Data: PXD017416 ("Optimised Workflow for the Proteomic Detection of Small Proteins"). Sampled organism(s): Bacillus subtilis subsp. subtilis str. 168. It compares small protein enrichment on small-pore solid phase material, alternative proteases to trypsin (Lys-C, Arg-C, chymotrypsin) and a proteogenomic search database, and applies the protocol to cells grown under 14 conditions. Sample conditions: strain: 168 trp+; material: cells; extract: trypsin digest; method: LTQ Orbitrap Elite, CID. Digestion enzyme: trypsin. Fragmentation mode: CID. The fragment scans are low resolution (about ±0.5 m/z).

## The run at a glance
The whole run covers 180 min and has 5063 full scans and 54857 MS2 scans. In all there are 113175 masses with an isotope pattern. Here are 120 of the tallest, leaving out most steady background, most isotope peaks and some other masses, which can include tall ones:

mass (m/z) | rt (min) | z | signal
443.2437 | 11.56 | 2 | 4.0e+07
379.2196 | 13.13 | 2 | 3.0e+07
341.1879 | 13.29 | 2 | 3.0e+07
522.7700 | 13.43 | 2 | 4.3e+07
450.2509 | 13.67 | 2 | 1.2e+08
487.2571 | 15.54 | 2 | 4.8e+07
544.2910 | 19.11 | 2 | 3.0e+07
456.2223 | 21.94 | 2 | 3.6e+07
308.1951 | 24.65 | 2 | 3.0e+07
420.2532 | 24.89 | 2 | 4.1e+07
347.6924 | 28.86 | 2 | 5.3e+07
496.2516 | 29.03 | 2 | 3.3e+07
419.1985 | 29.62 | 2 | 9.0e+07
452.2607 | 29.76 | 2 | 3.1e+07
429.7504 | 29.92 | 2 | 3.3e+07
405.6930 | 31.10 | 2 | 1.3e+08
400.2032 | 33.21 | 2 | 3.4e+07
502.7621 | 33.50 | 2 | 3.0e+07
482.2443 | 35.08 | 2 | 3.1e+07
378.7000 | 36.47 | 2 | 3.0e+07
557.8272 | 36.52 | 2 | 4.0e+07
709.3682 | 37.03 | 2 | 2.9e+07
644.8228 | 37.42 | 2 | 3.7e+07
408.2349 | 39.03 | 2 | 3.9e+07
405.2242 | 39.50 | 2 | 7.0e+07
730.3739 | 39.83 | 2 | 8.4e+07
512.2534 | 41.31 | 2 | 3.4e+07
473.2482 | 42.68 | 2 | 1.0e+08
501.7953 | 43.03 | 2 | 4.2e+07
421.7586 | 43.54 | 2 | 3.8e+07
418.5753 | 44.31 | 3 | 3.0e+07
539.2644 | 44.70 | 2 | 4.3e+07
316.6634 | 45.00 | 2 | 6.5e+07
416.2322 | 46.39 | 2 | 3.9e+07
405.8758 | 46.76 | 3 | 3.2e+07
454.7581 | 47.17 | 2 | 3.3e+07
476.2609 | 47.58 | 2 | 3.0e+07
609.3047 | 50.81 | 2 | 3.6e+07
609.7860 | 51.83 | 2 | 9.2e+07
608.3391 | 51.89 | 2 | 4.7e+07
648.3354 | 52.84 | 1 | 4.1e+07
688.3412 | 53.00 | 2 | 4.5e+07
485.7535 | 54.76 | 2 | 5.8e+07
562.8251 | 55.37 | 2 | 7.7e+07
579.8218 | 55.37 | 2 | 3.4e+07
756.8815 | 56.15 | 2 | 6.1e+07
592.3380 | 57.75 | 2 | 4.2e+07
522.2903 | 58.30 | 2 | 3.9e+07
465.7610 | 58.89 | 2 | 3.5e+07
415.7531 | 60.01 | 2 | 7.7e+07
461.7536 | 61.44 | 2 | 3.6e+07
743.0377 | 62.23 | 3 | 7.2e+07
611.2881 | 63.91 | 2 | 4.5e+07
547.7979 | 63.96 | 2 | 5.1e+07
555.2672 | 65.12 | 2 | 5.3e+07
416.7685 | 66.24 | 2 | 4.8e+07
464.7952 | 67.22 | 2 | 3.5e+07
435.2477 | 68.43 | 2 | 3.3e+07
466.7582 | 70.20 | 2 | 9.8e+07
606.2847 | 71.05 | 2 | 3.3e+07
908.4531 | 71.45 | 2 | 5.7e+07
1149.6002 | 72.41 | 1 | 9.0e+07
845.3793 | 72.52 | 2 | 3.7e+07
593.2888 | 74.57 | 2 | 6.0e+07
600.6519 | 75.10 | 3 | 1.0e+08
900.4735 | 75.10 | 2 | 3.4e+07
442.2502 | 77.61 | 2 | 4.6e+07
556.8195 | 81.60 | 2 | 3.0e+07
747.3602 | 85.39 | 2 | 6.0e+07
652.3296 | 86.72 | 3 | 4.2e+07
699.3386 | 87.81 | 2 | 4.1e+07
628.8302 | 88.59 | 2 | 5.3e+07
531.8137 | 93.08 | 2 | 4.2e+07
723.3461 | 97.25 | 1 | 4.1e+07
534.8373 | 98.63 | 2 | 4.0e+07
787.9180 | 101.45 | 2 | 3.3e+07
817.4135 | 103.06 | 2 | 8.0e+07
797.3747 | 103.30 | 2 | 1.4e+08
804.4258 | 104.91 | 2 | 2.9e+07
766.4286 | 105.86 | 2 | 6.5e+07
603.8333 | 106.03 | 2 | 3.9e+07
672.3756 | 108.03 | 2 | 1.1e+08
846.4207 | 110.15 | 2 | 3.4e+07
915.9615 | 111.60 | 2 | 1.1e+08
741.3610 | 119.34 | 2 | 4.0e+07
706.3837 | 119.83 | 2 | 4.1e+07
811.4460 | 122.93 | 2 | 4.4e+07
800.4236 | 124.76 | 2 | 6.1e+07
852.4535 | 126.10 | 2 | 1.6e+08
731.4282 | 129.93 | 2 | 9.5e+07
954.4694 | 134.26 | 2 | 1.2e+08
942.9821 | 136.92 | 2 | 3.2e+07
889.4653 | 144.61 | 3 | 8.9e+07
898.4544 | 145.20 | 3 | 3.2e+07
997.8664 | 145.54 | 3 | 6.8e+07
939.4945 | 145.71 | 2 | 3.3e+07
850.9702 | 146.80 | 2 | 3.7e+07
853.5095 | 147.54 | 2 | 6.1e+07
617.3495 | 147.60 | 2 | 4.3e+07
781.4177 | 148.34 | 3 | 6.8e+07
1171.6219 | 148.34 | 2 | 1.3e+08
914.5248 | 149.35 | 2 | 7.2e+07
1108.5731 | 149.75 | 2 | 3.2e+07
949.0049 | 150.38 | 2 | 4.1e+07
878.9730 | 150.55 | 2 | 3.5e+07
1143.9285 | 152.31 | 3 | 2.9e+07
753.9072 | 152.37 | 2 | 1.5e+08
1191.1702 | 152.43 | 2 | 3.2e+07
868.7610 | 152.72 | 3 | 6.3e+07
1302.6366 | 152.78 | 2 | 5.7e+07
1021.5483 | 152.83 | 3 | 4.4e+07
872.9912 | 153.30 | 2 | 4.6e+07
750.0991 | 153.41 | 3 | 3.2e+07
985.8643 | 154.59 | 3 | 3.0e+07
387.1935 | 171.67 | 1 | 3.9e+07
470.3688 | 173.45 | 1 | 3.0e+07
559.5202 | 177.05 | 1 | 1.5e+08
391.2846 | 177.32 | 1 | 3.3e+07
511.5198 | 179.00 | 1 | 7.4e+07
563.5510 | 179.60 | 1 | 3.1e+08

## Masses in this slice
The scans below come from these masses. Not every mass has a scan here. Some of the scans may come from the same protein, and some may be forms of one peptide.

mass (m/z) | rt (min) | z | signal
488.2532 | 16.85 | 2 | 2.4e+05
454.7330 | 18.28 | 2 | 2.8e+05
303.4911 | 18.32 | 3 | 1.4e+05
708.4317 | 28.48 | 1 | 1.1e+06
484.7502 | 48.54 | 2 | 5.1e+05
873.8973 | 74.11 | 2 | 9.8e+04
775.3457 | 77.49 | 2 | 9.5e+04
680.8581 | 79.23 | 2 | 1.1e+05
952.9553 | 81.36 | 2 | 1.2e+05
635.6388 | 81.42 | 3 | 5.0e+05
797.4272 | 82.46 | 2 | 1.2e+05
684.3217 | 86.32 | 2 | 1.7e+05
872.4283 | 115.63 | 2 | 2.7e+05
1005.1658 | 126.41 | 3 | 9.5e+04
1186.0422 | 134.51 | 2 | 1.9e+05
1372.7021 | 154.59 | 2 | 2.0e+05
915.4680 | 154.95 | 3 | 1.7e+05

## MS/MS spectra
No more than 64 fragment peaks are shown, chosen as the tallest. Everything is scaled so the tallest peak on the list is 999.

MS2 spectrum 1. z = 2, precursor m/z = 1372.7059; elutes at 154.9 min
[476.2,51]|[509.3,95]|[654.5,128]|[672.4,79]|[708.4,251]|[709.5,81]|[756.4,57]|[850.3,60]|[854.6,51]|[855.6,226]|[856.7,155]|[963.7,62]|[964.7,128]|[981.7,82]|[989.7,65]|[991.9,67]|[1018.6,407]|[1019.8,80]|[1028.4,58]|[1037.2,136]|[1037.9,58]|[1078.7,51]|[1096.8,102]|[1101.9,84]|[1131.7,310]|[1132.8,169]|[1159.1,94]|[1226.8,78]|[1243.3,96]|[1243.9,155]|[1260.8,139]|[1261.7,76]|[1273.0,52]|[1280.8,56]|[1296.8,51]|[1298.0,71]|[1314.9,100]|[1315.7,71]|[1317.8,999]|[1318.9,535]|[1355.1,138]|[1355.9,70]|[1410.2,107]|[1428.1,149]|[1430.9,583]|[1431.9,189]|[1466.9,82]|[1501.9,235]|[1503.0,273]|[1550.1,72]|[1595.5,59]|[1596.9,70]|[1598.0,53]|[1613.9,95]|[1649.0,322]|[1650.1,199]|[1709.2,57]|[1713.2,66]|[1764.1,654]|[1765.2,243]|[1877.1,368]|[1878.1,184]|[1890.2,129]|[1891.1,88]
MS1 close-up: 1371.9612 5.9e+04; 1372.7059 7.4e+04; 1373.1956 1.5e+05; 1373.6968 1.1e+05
Assignments: 509.3 -> y5; 708.4 -> y7; 855.6 -> y8; 1018.6 -> y9; 1131.7 -> y10; 1260.8 -> y11; 1317.8 -> y12; 1430.9 -> y13; 1501.9 -> y14; 1649.0 -> y15; 1764.1 -> y16; 1877.1 -> y17; 1037.2 -> y19++; 1101.9 -> y20++; 1273.0 -> y23++; 672.4 -> b6; 981.7 -> b9; 1096.8 -> b10; 1243.9 -> b11; 1314.9 -> b12; 1428.1 -> b13; 1613.9 -> b15; 1890.2 -> b17; 1028.4 -> y19-H2O++; 654.5 -> b6-H2O; 963.7 -> b9-H2O; 964.7 -> b9-NH3; 1078.7 -> b10-H2O; 1226.8 -> b11-NH3; 1296.8 -> b12-H2O; 1466.9 -> b14-H2O; 1596.9 -> b15-NH3; 1709.2 -> b16-H2O; 709.5 -> y7 M+1; 856.7 -> y8 M+1; 1019.8 -> y9 M+1; 1132.8 -> y10 M+1; 1261.7 -> y11 M+1; 1318.9 -> y12 M+1; 1431.9 -> y13 M+1; 1503.0 -> y14 M+1; 1598.0 -> b15-NH3 M+1; 1650.1 -> y15 M+1; 1765.2 -> y16 M+1; 1878.1 -> y17 M+1; 1891.1 -> b17 M+1
Best match: SILDNEPVIDFALGELYFAQGAYAK (prob. 90%)

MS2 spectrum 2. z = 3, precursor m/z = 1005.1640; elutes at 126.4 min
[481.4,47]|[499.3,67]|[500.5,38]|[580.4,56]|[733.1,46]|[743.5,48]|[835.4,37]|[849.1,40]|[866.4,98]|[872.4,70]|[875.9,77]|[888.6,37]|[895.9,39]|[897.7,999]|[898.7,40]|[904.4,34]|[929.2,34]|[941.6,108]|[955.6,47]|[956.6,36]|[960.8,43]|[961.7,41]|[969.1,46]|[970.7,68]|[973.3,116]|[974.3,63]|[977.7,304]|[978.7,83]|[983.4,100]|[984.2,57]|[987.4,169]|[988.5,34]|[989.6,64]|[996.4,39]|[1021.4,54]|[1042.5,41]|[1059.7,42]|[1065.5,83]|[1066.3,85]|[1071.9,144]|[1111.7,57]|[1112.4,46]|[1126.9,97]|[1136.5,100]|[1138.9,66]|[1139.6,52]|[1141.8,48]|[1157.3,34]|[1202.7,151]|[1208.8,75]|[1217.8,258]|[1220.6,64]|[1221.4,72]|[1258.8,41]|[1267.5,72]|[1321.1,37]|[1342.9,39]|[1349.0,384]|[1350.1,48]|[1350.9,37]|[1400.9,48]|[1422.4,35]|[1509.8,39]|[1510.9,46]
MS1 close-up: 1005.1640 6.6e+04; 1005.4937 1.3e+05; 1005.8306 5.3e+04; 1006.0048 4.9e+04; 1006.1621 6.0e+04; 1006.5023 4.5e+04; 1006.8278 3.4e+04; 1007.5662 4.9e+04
Assignments: 941.6 -> y8; 849.1 -> y14++; 897.7 -> y15++; 977.7 -> y16++; 1071.9 -> y18++; 1136.5 -> y19++; 1217.8 -> y20++; 1267.5 -> y21++; 1349.0 -> y22++; 481.4 -> b3; 580.4 -> b4; 743.5 -> b5; 872.4 -> b6; 1220.6 -> b9; 1042.5 -> b8-H2O; 1202.7 -> b9-H2O; 973.3 -> b15++ or b7
Best match: (+57.02)-FIYVYETSC(+57.02)PPC(+57.02)QEIKPELNEVIK (prob. 40%) or another sequence or form (prob. 60%)

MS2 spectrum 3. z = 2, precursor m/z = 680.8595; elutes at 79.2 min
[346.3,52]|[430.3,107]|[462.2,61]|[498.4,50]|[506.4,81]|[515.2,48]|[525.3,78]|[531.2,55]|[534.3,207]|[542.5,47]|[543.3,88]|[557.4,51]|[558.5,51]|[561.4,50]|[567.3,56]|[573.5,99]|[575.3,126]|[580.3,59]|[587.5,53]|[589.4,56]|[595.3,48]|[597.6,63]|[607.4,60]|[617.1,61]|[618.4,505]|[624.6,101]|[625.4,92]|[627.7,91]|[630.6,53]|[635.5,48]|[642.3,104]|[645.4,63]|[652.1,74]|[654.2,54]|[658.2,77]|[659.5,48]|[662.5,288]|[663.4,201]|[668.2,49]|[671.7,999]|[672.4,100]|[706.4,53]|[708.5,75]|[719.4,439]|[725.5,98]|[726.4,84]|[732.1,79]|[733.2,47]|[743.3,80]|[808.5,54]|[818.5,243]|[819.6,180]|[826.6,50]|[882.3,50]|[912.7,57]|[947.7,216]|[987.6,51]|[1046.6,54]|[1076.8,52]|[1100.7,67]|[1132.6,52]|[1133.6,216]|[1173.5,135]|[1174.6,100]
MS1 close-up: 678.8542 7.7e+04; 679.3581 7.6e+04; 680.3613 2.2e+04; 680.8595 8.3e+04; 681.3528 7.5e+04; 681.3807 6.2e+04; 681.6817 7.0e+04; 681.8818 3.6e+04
Assignments: 618.4 -> y5; 719.4 -> y6; 818.5 -> y7; 947.7 -> y8; 1133.6 -> y10; 567.3 -> y10++; 624.6 -> y11++; 543.3 -> b5; 642.3 -> b6; 743.3 -> b7; 987.6 -> b9; 1100.7 -> b10; 525.3 -> b5-H2O; 515.2 -> a5; 671.7 -> precursor-H2O++
Best match: LNGEEVTPFLNK (prob. 99%)

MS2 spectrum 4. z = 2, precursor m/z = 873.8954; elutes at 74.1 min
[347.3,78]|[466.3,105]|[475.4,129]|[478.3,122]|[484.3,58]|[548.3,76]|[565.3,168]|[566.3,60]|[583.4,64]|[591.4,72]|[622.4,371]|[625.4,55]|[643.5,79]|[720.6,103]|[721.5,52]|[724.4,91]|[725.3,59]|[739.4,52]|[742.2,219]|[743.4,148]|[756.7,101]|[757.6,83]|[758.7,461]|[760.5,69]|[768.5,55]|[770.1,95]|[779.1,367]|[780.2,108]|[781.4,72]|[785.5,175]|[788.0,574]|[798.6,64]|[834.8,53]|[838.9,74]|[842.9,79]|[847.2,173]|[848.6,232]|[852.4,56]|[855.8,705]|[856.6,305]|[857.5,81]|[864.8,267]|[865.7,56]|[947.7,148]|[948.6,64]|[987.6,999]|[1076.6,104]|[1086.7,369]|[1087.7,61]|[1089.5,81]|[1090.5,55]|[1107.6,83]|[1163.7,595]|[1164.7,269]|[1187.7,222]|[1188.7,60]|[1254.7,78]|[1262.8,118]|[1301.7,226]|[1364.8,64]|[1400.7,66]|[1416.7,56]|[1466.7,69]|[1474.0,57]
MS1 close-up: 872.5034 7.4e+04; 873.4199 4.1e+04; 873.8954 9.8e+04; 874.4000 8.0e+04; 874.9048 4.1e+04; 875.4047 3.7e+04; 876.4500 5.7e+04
Assignments: 347.3 -> y3; 475.4 -> y4; 622.4 -> y5; 785.5 -> y6; 987.6 -> y8; 1086.7 -> y9; 1187.7 -> y10; 1301.7 -> y11; 1416.7 -> y12; 788.0 -> y14++; 760.5 -> b8; 1400.7 -> b13; 768.5 -> y6-NH3; 779.1 -> y14-H2O++; 643.5 -> b7-H2O; 1107.6 -> b11-H2O; 1254.7 -> b12-H2O; 864.8 -> precursor-H2O++; 1087.7 -> y9 M+1; 1188.7 -> y10 M+1
Best match: ATTGDNTVDSYFQTAR (prob. 90%)

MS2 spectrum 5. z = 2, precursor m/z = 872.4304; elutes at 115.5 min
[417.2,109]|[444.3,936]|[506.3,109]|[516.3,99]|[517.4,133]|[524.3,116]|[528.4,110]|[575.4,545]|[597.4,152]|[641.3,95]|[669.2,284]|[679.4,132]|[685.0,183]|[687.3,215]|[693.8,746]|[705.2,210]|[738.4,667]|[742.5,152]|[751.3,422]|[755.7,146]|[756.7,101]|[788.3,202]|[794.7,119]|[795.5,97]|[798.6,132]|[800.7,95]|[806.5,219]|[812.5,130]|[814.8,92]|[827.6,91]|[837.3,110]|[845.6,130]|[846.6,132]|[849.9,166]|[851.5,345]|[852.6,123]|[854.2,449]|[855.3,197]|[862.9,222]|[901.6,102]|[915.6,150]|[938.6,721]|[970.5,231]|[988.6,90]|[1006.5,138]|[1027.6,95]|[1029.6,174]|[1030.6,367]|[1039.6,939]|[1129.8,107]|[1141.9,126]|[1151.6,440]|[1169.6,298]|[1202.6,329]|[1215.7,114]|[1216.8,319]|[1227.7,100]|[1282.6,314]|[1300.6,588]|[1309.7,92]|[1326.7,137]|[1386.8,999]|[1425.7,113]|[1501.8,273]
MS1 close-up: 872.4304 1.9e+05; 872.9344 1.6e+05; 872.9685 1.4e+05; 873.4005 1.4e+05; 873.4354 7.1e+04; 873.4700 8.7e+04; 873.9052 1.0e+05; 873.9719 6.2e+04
Assignments: 444.3 -> y4; 575.4 -> y5; 738.4 -> y6; 851.5 -> y7; 938.6 -> y8; 1039.6 -> y9; 1202.6 -> y10; 1386.8 -> y12; 693.8 -> y12++; 1501.8 -> y13; 751.3 -> y13++; 705.2 -> b6; 806.5 -> b7; 1006.5 -> b9; 1169.6 -> b10; 1300.6 -> b11; 524.3 -> b5-H2O; 687.3 -> b6-H2O; 788.3 -> b7-H2O; 988.6 -> b9-H2O; 1151.6 -> b10-H2O; 1282.6 -> b11-H2O; 852.6 -> y7 M+1
Best match: ELDPSYTSLYMPLSK (prob. 99%)

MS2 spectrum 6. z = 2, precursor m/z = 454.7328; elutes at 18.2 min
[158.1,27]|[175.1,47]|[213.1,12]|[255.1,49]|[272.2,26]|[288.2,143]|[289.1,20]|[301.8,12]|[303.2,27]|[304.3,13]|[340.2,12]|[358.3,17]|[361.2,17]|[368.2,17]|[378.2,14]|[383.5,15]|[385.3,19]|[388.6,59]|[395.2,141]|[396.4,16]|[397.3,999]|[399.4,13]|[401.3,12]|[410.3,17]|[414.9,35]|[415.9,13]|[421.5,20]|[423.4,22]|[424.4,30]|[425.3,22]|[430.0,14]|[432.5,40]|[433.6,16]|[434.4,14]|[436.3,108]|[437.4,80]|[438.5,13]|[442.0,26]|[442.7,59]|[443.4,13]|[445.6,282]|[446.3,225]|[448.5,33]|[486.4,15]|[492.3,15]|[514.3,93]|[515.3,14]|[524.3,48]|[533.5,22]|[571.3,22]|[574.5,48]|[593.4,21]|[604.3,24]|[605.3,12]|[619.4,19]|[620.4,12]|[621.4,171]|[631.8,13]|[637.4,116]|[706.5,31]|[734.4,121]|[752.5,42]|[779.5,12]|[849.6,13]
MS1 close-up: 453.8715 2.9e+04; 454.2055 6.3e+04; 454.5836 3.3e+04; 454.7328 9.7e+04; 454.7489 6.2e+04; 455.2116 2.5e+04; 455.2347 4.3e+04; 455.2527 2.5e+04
Assignments: 175.1 -> y1; 395.2 -> y3; 524.3 -> y4; 637.4 -> y5; 397.3 -> y6++; 272.2 -> b2; 514.3 -> b4; 571.3 -> b5; 734.4 -> b6; 158.1 -> y1-NH3; 255.1 -> b2-NH3; 706.5 -> a6; 445.6 -> precursor-H2O++; 515.3 -> b4 M+1
Best match: DRLEGYR (prob. 99%)

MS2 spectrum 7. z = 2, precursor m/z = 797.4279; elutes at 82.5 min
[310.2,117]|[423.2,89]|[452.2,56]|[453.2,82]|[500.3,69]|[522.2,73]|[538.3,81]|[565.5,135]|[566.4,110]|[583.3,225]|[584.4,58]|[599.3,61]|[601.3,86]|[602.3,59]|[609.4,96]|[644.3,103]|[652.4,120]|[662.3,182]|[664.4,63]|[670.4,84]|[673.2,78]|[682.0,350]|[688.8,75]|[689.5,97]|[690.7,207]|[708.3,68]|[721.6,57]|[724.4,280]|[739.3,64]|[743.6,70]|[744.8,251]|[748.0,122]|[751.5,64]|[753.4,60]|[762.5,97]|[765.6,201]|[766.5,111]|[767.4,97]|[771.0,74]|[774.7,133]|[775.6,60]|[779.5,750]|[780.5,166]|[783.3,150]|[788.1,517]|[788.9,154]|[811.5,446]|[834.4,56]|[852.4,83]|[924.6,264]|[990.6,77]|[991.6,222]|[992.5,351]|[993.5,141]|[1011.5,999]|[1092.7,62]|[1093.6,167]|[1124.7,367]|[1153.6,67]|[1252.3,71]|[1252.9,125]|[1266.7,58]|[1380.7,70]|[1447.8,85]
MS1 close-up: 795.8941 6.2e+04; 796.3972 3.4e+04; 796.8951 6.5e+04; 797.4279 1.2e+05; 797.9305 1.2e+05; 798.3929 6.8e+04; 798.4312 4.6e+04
Assignments: 310.2 -> y2; 423.2 -> y3; 522.2 -> y4; 609.4 -> y5; 724.4 -> y6; 811.5 -> y7; 924.6 -> y8; 1011.5 -> y9; 1124.7 -> y10; 1252.9 -> y11; 1380.7 -> y12; 748.0 -> y13++; 583.3 -> b5; 670.4 -> b6; 783.3 -> b7; 1447.8 -> b13; 682.0 -> y12-H2O++; 452.2 -> b4-H2O; 453.2 -> b4-NH3; 565.5 -> b5-H2O; 652.4 -> b6-H2O; 852.4 -> b8-H2O; 1153.6 -> b11-H2O; 1266.7 -> b12-H2O; 788.1 -> precursor-H2O++; 584.4 -> b5 M+1
Best match: VNQQLSLSDSVLYK (prob. 99%)

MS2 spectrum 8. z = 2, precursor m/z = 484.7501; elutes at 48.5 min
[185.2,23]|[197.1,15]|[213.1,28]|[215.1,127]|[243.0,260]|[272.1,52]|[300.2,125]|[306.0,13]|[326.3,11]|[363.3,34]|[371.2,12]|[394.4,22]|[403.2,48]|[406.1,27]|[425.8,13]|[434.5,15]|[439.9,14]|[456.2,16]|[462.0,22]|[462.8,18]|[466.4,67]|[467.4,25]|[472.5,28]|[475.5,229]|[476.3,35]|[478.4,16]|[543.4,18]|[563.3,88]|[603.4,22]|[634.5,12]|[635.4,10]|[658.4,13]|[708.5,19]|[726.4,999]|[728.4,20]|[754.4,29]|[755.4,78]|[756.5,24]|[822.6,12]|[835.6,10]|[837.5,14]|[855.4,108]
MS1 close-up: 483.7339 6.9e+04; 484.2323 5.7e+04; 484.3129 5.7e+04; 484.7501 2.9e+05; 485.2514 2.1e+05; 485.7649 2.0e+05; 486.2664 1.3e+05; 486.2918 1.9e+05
Assignments: 363.3 -> y3; 563.3 -> y5; 726.4 -> y6; 855.4 -> y7; 243.0 -> b2; 406.1 -> b3; 215.1 -> a2; 475.5 -> precursor-H2O++
Best match: IEYSLTDK (prob. 99%)

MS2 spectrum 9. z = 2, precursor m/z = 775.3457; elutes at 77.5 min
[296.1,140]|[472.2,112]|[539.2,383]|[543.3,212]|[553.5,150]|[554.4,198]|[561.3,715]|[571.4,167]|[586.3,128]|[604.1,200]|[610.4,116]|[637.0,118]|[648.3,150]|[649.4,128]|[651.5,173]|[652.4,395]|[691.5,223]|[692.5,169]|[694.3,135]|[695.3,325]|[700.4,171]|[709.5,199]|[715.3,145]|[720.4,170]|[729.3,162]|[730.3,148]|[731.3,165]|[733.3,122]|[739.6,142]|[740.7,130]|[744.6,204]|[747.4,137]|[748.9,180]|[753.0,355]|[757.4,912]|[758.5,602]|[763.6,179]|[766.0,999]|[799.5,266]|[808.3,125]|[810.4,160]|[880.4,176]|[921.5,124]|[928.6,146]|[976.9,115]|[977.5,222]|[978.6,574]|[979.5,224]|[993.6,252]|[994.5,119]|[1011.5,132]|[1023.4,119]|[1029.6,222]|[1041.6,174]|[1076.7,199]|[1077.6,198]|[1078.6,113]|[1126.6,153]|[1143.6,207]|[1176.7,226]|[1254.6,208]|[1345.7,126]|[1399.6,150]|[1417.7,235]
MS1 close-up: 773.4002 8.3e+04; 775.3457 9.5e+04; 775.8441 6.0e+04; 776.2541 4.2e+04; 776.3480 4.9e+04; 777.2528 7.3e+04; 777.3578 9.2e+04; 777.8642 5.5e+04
Assignments: 296.1 -> y2; 539.2 -> y4; 652.4 -> y5; 799.5 -> y6; 928.6 -> y7; 1029.6 -> y8; 1143.6 -> y9; 1011.5 -> b8; 1126.6 -> b9; 1254.6 -> b10; 1417.7 -> b11; 733.3 -> b6-H2O; 880.4 -> b7-H2O; 993.6 -> b8-H2O; 1399.6 -> b11-H2O; 766.0 -> precursor-H2O++; 994.5 -> b8-H2O M+1
Best match: ENYNTEFLDKYN (prob. 99%)

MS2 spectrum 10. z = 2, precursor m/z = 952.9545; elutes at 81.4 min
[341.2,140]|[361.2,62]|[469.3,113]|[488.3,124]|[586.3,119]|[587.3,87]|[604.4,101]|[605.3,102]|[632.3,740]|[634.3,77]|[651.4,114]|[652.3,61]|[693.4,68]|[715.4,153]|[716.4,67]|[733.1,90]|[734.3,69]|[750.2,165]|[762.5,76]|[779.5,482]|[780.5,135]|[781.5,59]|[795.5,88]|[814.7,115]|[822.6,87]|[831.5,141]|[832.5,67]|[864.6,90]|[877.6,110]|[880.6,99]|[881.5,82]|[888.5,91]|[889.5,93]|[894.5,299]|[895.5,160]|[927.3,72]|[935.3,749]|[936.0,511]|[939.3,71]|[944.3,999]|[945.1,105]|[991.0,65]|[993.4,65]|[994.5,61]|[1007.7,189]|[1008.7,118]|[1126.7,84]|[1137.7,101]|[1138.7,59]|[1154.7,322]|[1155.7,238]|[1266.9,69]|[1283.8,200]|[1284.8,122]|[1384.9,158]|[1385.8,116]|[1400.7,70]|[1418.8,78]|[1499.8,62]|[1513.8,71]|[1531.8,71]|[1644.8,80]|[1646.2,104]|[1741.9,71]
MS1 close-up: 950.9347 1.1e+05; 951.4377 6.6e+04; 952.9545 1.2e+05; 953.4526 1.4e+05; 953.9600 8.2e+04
Relative to scan 9, the neutral mass is about 355.22 Da heavier. Moved by the same mass: scan 9's y2 to 651.4 (y5 here), y4 to 894.5 (y7 here), y5 to 1007.7 (y8 here), y6 to 1154.7 (y9 here), y7 to 1283.8 (y10 here).
Assignments: 488.3 -> y4; 651.4 -> y5; 779.5 -> y6; 894.5 -> y7; 1007.7 -> y8; 1154.7 -> y9; 1283.8 -> y10; 1384.9 -> y11; 750.2 -> y12++; 831.5 -> y13++; 888.5 -> y14++; 1531.8 -> b12; 1644.8 -> b13; 634.3 -> y5-NH3; 762.5 -> y6-NH3; 877.6 -> y7-NH3; 1137.7 -> y9-NH3; 822.6 -> y13-H2O++; 604.4 -> b5-H2O; 605.3 -> b5-NH3; 993.4 -> b8-H2O; 1400.7 -> b11-NH3; 1513.8 -> b12-H2O; 1741.9 -> b14-NH3; 944.3 -> precursor-H2O++; 652.3 -> y5 M+1; 780.5 -> y6 M+1; 895.5 -> y7 M+1; 1008.7 -> y8 M+1; 1138.7 -> y9-NH3 M+1; 1155.7 -> y9 M+1; 1284.8 -> y10 M+1; 1385.8 -> y11 M+1
Best match: ENYNTEFLDKYNLNK (prob. 99%)

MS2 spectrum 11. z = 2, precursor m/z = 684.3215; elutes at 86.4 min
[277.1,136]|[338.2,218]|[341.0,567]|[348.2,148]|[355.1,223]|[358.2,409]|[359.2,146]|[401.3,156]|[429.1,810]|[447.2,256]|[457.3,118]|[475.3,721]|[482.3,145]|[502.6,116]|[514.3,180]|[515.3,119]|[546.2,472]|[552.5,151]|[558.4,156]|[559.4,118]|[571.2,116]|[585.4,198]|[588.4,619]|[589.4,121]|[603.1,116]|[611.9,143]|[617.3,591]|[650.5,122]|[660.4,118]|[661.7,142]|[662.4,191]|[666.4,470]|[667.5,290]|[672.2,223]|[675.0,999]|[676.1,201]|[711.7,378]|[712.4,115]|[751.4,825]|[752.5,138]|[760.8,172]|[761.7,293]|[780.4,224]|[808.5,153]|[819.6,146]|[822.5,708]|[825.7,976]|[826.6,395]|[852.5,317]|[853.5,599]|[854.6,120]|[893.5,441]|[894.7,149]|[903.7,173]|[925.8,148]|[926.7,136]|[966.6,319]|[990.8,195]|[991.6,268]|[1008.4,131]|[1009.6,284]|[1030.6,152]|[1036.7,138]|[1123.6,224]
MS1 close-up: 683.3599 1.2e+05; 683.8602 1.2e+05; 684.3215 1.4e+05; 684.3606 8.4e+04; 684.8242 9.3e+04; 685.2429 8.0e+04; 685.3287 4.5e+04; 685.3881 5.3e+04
Assignments: 338.2 -> y2; 588.4 -> y4; 751.4 -> y5; 822.5 -> y6; 893.5 -> y7; 585.4 -> y9++; 546.2 -> b5; 617.3 -> b6; 780.4 -> b7; 1030.6 -> b9; 447.2 -> a4 or y7++; 457.3 -> y3-H2O or b4-H2O; 475.3 -> y3 or b4; 675.0 -> precursor-H2O++; 589.4 -> y4 M+1; 752.5 -> y5 M+1
Best match: (-17.03)-QSFEAAYLHYR (prob. 99%)

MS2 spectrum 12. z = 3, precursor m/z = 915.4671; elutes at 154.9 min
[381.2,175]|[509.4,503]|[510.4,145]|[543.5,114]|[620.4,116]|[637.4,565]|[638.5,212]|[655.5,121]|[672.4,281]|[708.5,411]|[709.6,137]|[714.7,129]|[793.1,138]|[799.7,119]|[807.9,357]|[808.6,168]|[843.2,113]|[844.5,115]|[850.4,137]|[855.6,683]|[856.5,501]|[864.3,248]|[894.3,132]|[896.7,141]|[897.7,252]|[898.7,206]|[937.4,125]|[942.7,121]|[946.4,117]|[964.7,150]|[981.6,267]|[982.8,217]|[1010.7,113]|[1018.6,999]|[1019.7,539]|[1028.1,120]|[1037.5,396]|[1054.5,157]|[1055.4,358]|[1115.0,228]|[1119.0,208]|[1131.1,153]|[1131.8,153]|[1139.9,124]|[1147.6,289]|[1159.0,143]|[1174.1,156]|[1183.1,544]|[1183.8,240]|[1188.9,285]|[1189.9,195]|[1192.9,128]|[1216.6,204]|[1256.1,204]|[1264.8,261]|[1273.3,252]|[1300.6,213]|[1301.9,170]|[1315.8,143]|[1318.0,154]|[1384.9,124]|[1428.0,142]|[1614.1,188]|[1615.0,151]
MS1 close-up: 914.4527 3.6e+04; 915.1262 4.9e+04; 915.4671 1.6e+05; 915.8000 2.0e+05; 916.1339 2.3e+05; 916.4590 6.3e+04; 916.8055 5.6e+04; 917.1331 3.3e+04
Same neutral mass as scan 1, in a different charge state and at about the same time. Shared peaks include scan 1's b9, b13, y5, y7, y8, y9, y10 and y19++.
Assignments: 381.2 -> y3; 509.4 -> y5; 637.4 -> y6; 708.5 -> y7; 855.6 -> y8; 1018.6 -> y9; 1131.8 -> y10; 1037.5 -> y19++; 1159.0 -> y21++; 672.4 -> b6; 981.6 -> b9; 1428.0 -> b13; 714.7 -> b13++; 807.9 -> b15++; 864.3 -> b16++; 1054.5 -> b19++; 1119.0 -> b20++; 1183.1 -> b22++; 620.4 -> y6-NH3; 655.5 -> b6-NH3; 964.7 -> b9-NH3; 510.4 -> y5 M+1; 638.5 -> y6 M+1; 709.6 -> y7 M+1; 1019.7 -> y9 M+1
Best match: SILDNEPVIDFALGELYFAQGAYAK (prob. 99%)

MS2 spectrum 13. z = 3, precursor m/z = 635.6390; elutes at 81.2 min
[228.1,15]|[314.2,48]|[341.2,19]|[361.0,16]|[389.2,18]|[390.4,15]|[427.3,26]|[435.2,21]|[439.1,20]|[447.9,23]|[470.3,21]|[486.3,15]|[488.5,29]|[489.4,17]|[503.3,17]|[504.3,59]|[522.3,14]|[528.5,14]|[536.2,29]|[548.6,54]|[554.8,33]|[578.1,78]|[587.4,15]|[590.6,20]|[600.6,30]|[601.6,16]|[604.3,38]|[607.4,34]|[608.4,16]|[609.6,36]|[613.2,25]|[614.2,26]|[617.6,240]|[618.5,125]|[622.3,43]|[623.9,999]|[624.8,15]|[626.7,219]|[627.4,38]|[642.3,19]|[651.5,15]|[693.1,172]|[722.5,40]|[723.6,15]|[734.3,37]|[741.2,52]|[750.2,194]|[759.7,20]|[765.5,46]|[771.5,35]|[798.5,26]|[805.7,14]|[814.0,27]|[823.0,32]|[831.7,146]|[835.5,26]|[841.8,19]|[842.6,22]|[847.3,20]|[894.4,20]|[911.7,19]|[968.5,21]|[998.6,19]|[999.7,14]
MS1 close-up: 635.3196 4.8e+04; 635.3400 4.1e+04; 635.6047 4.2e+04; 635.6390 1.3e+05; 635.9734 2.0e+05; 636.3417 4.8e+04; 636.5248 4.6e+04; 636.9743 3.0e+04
Same neutral mass as scan 10, at another charge and at about the same time. Recurring here: that scan's y4, y7, y12++ and y13++.
Assignments: 488.5 -> y4; 894.4 -> y7; 447.9 -> y7++; 578.1 -> y9++; 693.1 -> y11++; 750.2 -> y12++; 831.7 -> y13++; 622.3 -> b5; 470.3 -> y4-H2O; 604.3 -> b5-H2O; 734.3 -> b6-NH3
Best match: ENYNTEFLDKYNLNK (prob. 99%)

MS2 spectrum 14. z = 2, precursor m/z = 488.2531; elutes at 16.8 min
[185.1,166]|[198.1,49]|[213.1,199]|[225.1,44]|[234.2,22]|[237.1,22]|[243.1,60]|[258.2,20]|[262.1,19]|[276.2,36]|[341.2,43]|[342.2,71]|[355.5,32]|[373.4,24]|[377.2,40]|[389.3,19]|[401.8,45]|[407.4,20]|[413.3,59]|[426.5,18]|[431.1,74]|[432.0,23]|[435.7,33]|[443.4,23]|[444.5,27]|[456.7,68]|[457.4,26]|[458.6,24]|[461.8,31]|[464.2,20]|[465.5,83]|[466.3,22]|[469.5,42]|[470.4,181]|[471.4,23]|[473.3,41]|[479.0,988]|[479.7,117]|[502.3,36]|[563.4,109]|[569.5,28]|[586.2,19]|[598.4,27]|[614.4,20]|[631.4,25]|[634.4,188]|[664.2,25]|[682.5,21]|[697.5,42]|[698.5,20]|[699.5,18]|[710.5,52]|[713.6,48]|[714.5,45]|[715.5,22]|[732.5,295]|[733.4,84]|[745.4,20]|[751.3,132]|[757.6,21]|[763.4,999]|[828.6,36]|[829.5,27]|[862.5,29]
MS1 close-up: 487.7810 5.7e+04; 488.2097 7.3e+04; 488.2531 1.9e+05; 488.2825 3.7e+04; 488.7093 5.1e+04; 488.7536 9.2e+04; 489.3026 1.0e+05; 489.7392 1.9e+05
Assignments: 276.2 -> y2; 377.2 -> y3; 563.4 -> y5; 634.4 -> y6; 763.4 -> y7; 862.5 -> y8; 213.1 -> b2; 342.2 -> b3; 413.3 -> b4; 470.4 -> b5; 829.5 -> b8; 258.2 -> y2-H2O; 745.4 -> y7-H2O; 682.5 -> b7-H2O; 185.1 -> a2; 479.0 -> precursor-H2O++; 471.4 -> b5 M+1
Best match: LVEAGETEK (prob. 99%)

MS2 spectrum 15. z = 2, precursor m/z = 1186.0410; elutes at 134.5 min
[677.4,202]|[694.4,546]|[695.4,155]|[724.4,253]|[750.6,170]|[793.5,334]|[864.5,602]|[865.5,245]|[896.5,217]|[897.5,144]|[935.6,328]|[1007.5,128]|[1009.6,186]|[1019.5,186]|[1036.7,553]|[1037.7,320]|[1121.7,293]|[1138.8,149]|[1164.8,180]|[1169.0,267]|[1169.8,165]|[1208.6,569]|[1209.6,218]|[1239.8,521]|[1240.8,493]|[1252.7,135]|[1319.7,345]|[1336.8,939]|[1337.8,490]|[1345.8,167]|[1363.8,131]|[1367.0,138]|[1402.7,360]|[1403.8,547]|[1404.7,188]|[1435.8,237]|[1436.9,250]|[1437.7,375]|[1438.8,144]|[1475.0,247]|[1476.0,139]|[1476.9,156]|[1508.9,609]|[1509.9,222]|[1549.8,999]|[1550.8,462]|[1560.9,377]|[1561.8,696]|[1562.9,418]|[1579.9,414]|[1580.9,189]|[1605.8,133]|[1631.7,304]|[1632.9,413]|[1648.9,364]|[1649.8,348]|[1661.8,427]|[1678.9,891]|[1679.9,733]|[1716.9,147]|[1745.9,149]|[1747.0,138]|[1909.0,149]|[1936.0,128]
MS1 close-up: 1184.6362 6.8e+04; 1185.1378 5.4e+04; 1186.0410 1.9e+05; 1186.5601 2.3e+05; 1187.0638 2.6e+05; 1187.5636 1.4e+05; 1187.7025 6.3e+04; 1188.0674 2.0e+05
Assignments: 896.5 -> y7; 1009.6 -> y8; 1138.8 -> y9; 1239.8 -> y10; 1402.7 -> y11; 1560.9 -> y13; 1631.7 -> y14; 1121.7 -> y9-NH3; 793.5 -> b6-H2O; 1345.8 -> b11-NH3; 897.5 -> y7 M+1; 1240.8 -> y10 M+1
Best match: YNWYLASAYTELEQYEEAK (prob. 90%)

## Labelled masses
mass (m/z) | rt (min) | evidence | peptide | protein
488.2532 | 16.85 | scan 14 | LVEAGETEK | ypiA
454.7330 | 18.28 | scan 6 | DRLEGYR | bdbA
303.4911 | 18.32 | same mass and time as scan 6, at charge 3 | DRLEGYR | bdbA
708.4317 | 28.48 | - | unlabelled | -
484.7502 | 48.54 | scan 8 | IEYSLTDK | yvaP
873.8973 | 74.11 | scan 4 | ATTGDNTVDSYFQTAR | ltaS1
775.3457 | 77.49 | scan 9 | ENYNTEFLDKYN | bdbA
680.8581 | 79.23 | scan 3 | LNGEEVTPFLNK | ltaS1
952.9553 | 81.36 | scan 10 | ENYNTEFLDKYNLNK | bdbA
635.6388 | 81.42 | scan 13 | ENYNTEFLDKYNLNK | bdbA
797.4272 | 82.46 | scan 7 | VNQQLSLSDSVLYK | ltaS1
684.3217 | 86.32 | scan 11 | (-17.03)-QSFEAAYLHYR | ypiA
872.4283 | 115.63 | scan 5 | ELDPSYTSLYMPLSK | ypiA
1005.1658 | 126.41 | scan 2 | (+57.02)-FIYVYETSC(+57.02)PPC(+57.02)QEIKPELNEVIK (only a guess) | bdbA, if the peptide is right
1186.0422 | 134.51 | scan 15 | YNWYLASAYTELEQYEEAK | ypiA
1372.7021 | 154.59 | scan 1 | SILDNEPVIDFALGELYFAQGAYAK | ypiA
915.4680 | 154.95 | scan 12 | SILDNEPVIDFALGELYFAQGAYAK | ypiA

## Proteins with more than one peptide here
- Scans 1, 5, 11, 12, 14 and 15: 5 peptides of TPR repeat-containing protein YpiA (ypiA, P54389). These scans cover residues 11-19, 129-153, 232-246 and 342-371 of its 423 residues.
- Scans 3, 4 and 7: 3 peptides of Lipoteichoic acid synthase 1 (ltaS1, Q797B3). These scans cover residues 263-274, 428-443 and 598-611 of its 639 residues.
- Scans 6, 9, 10 and 13: 3 peptides of SPbeta prophage-derived disulfide bond formation protein A (bdbA, P68569). These scans cover residues 88-102 and 116-122 of its 137 residues. Scan 2 may belong here too.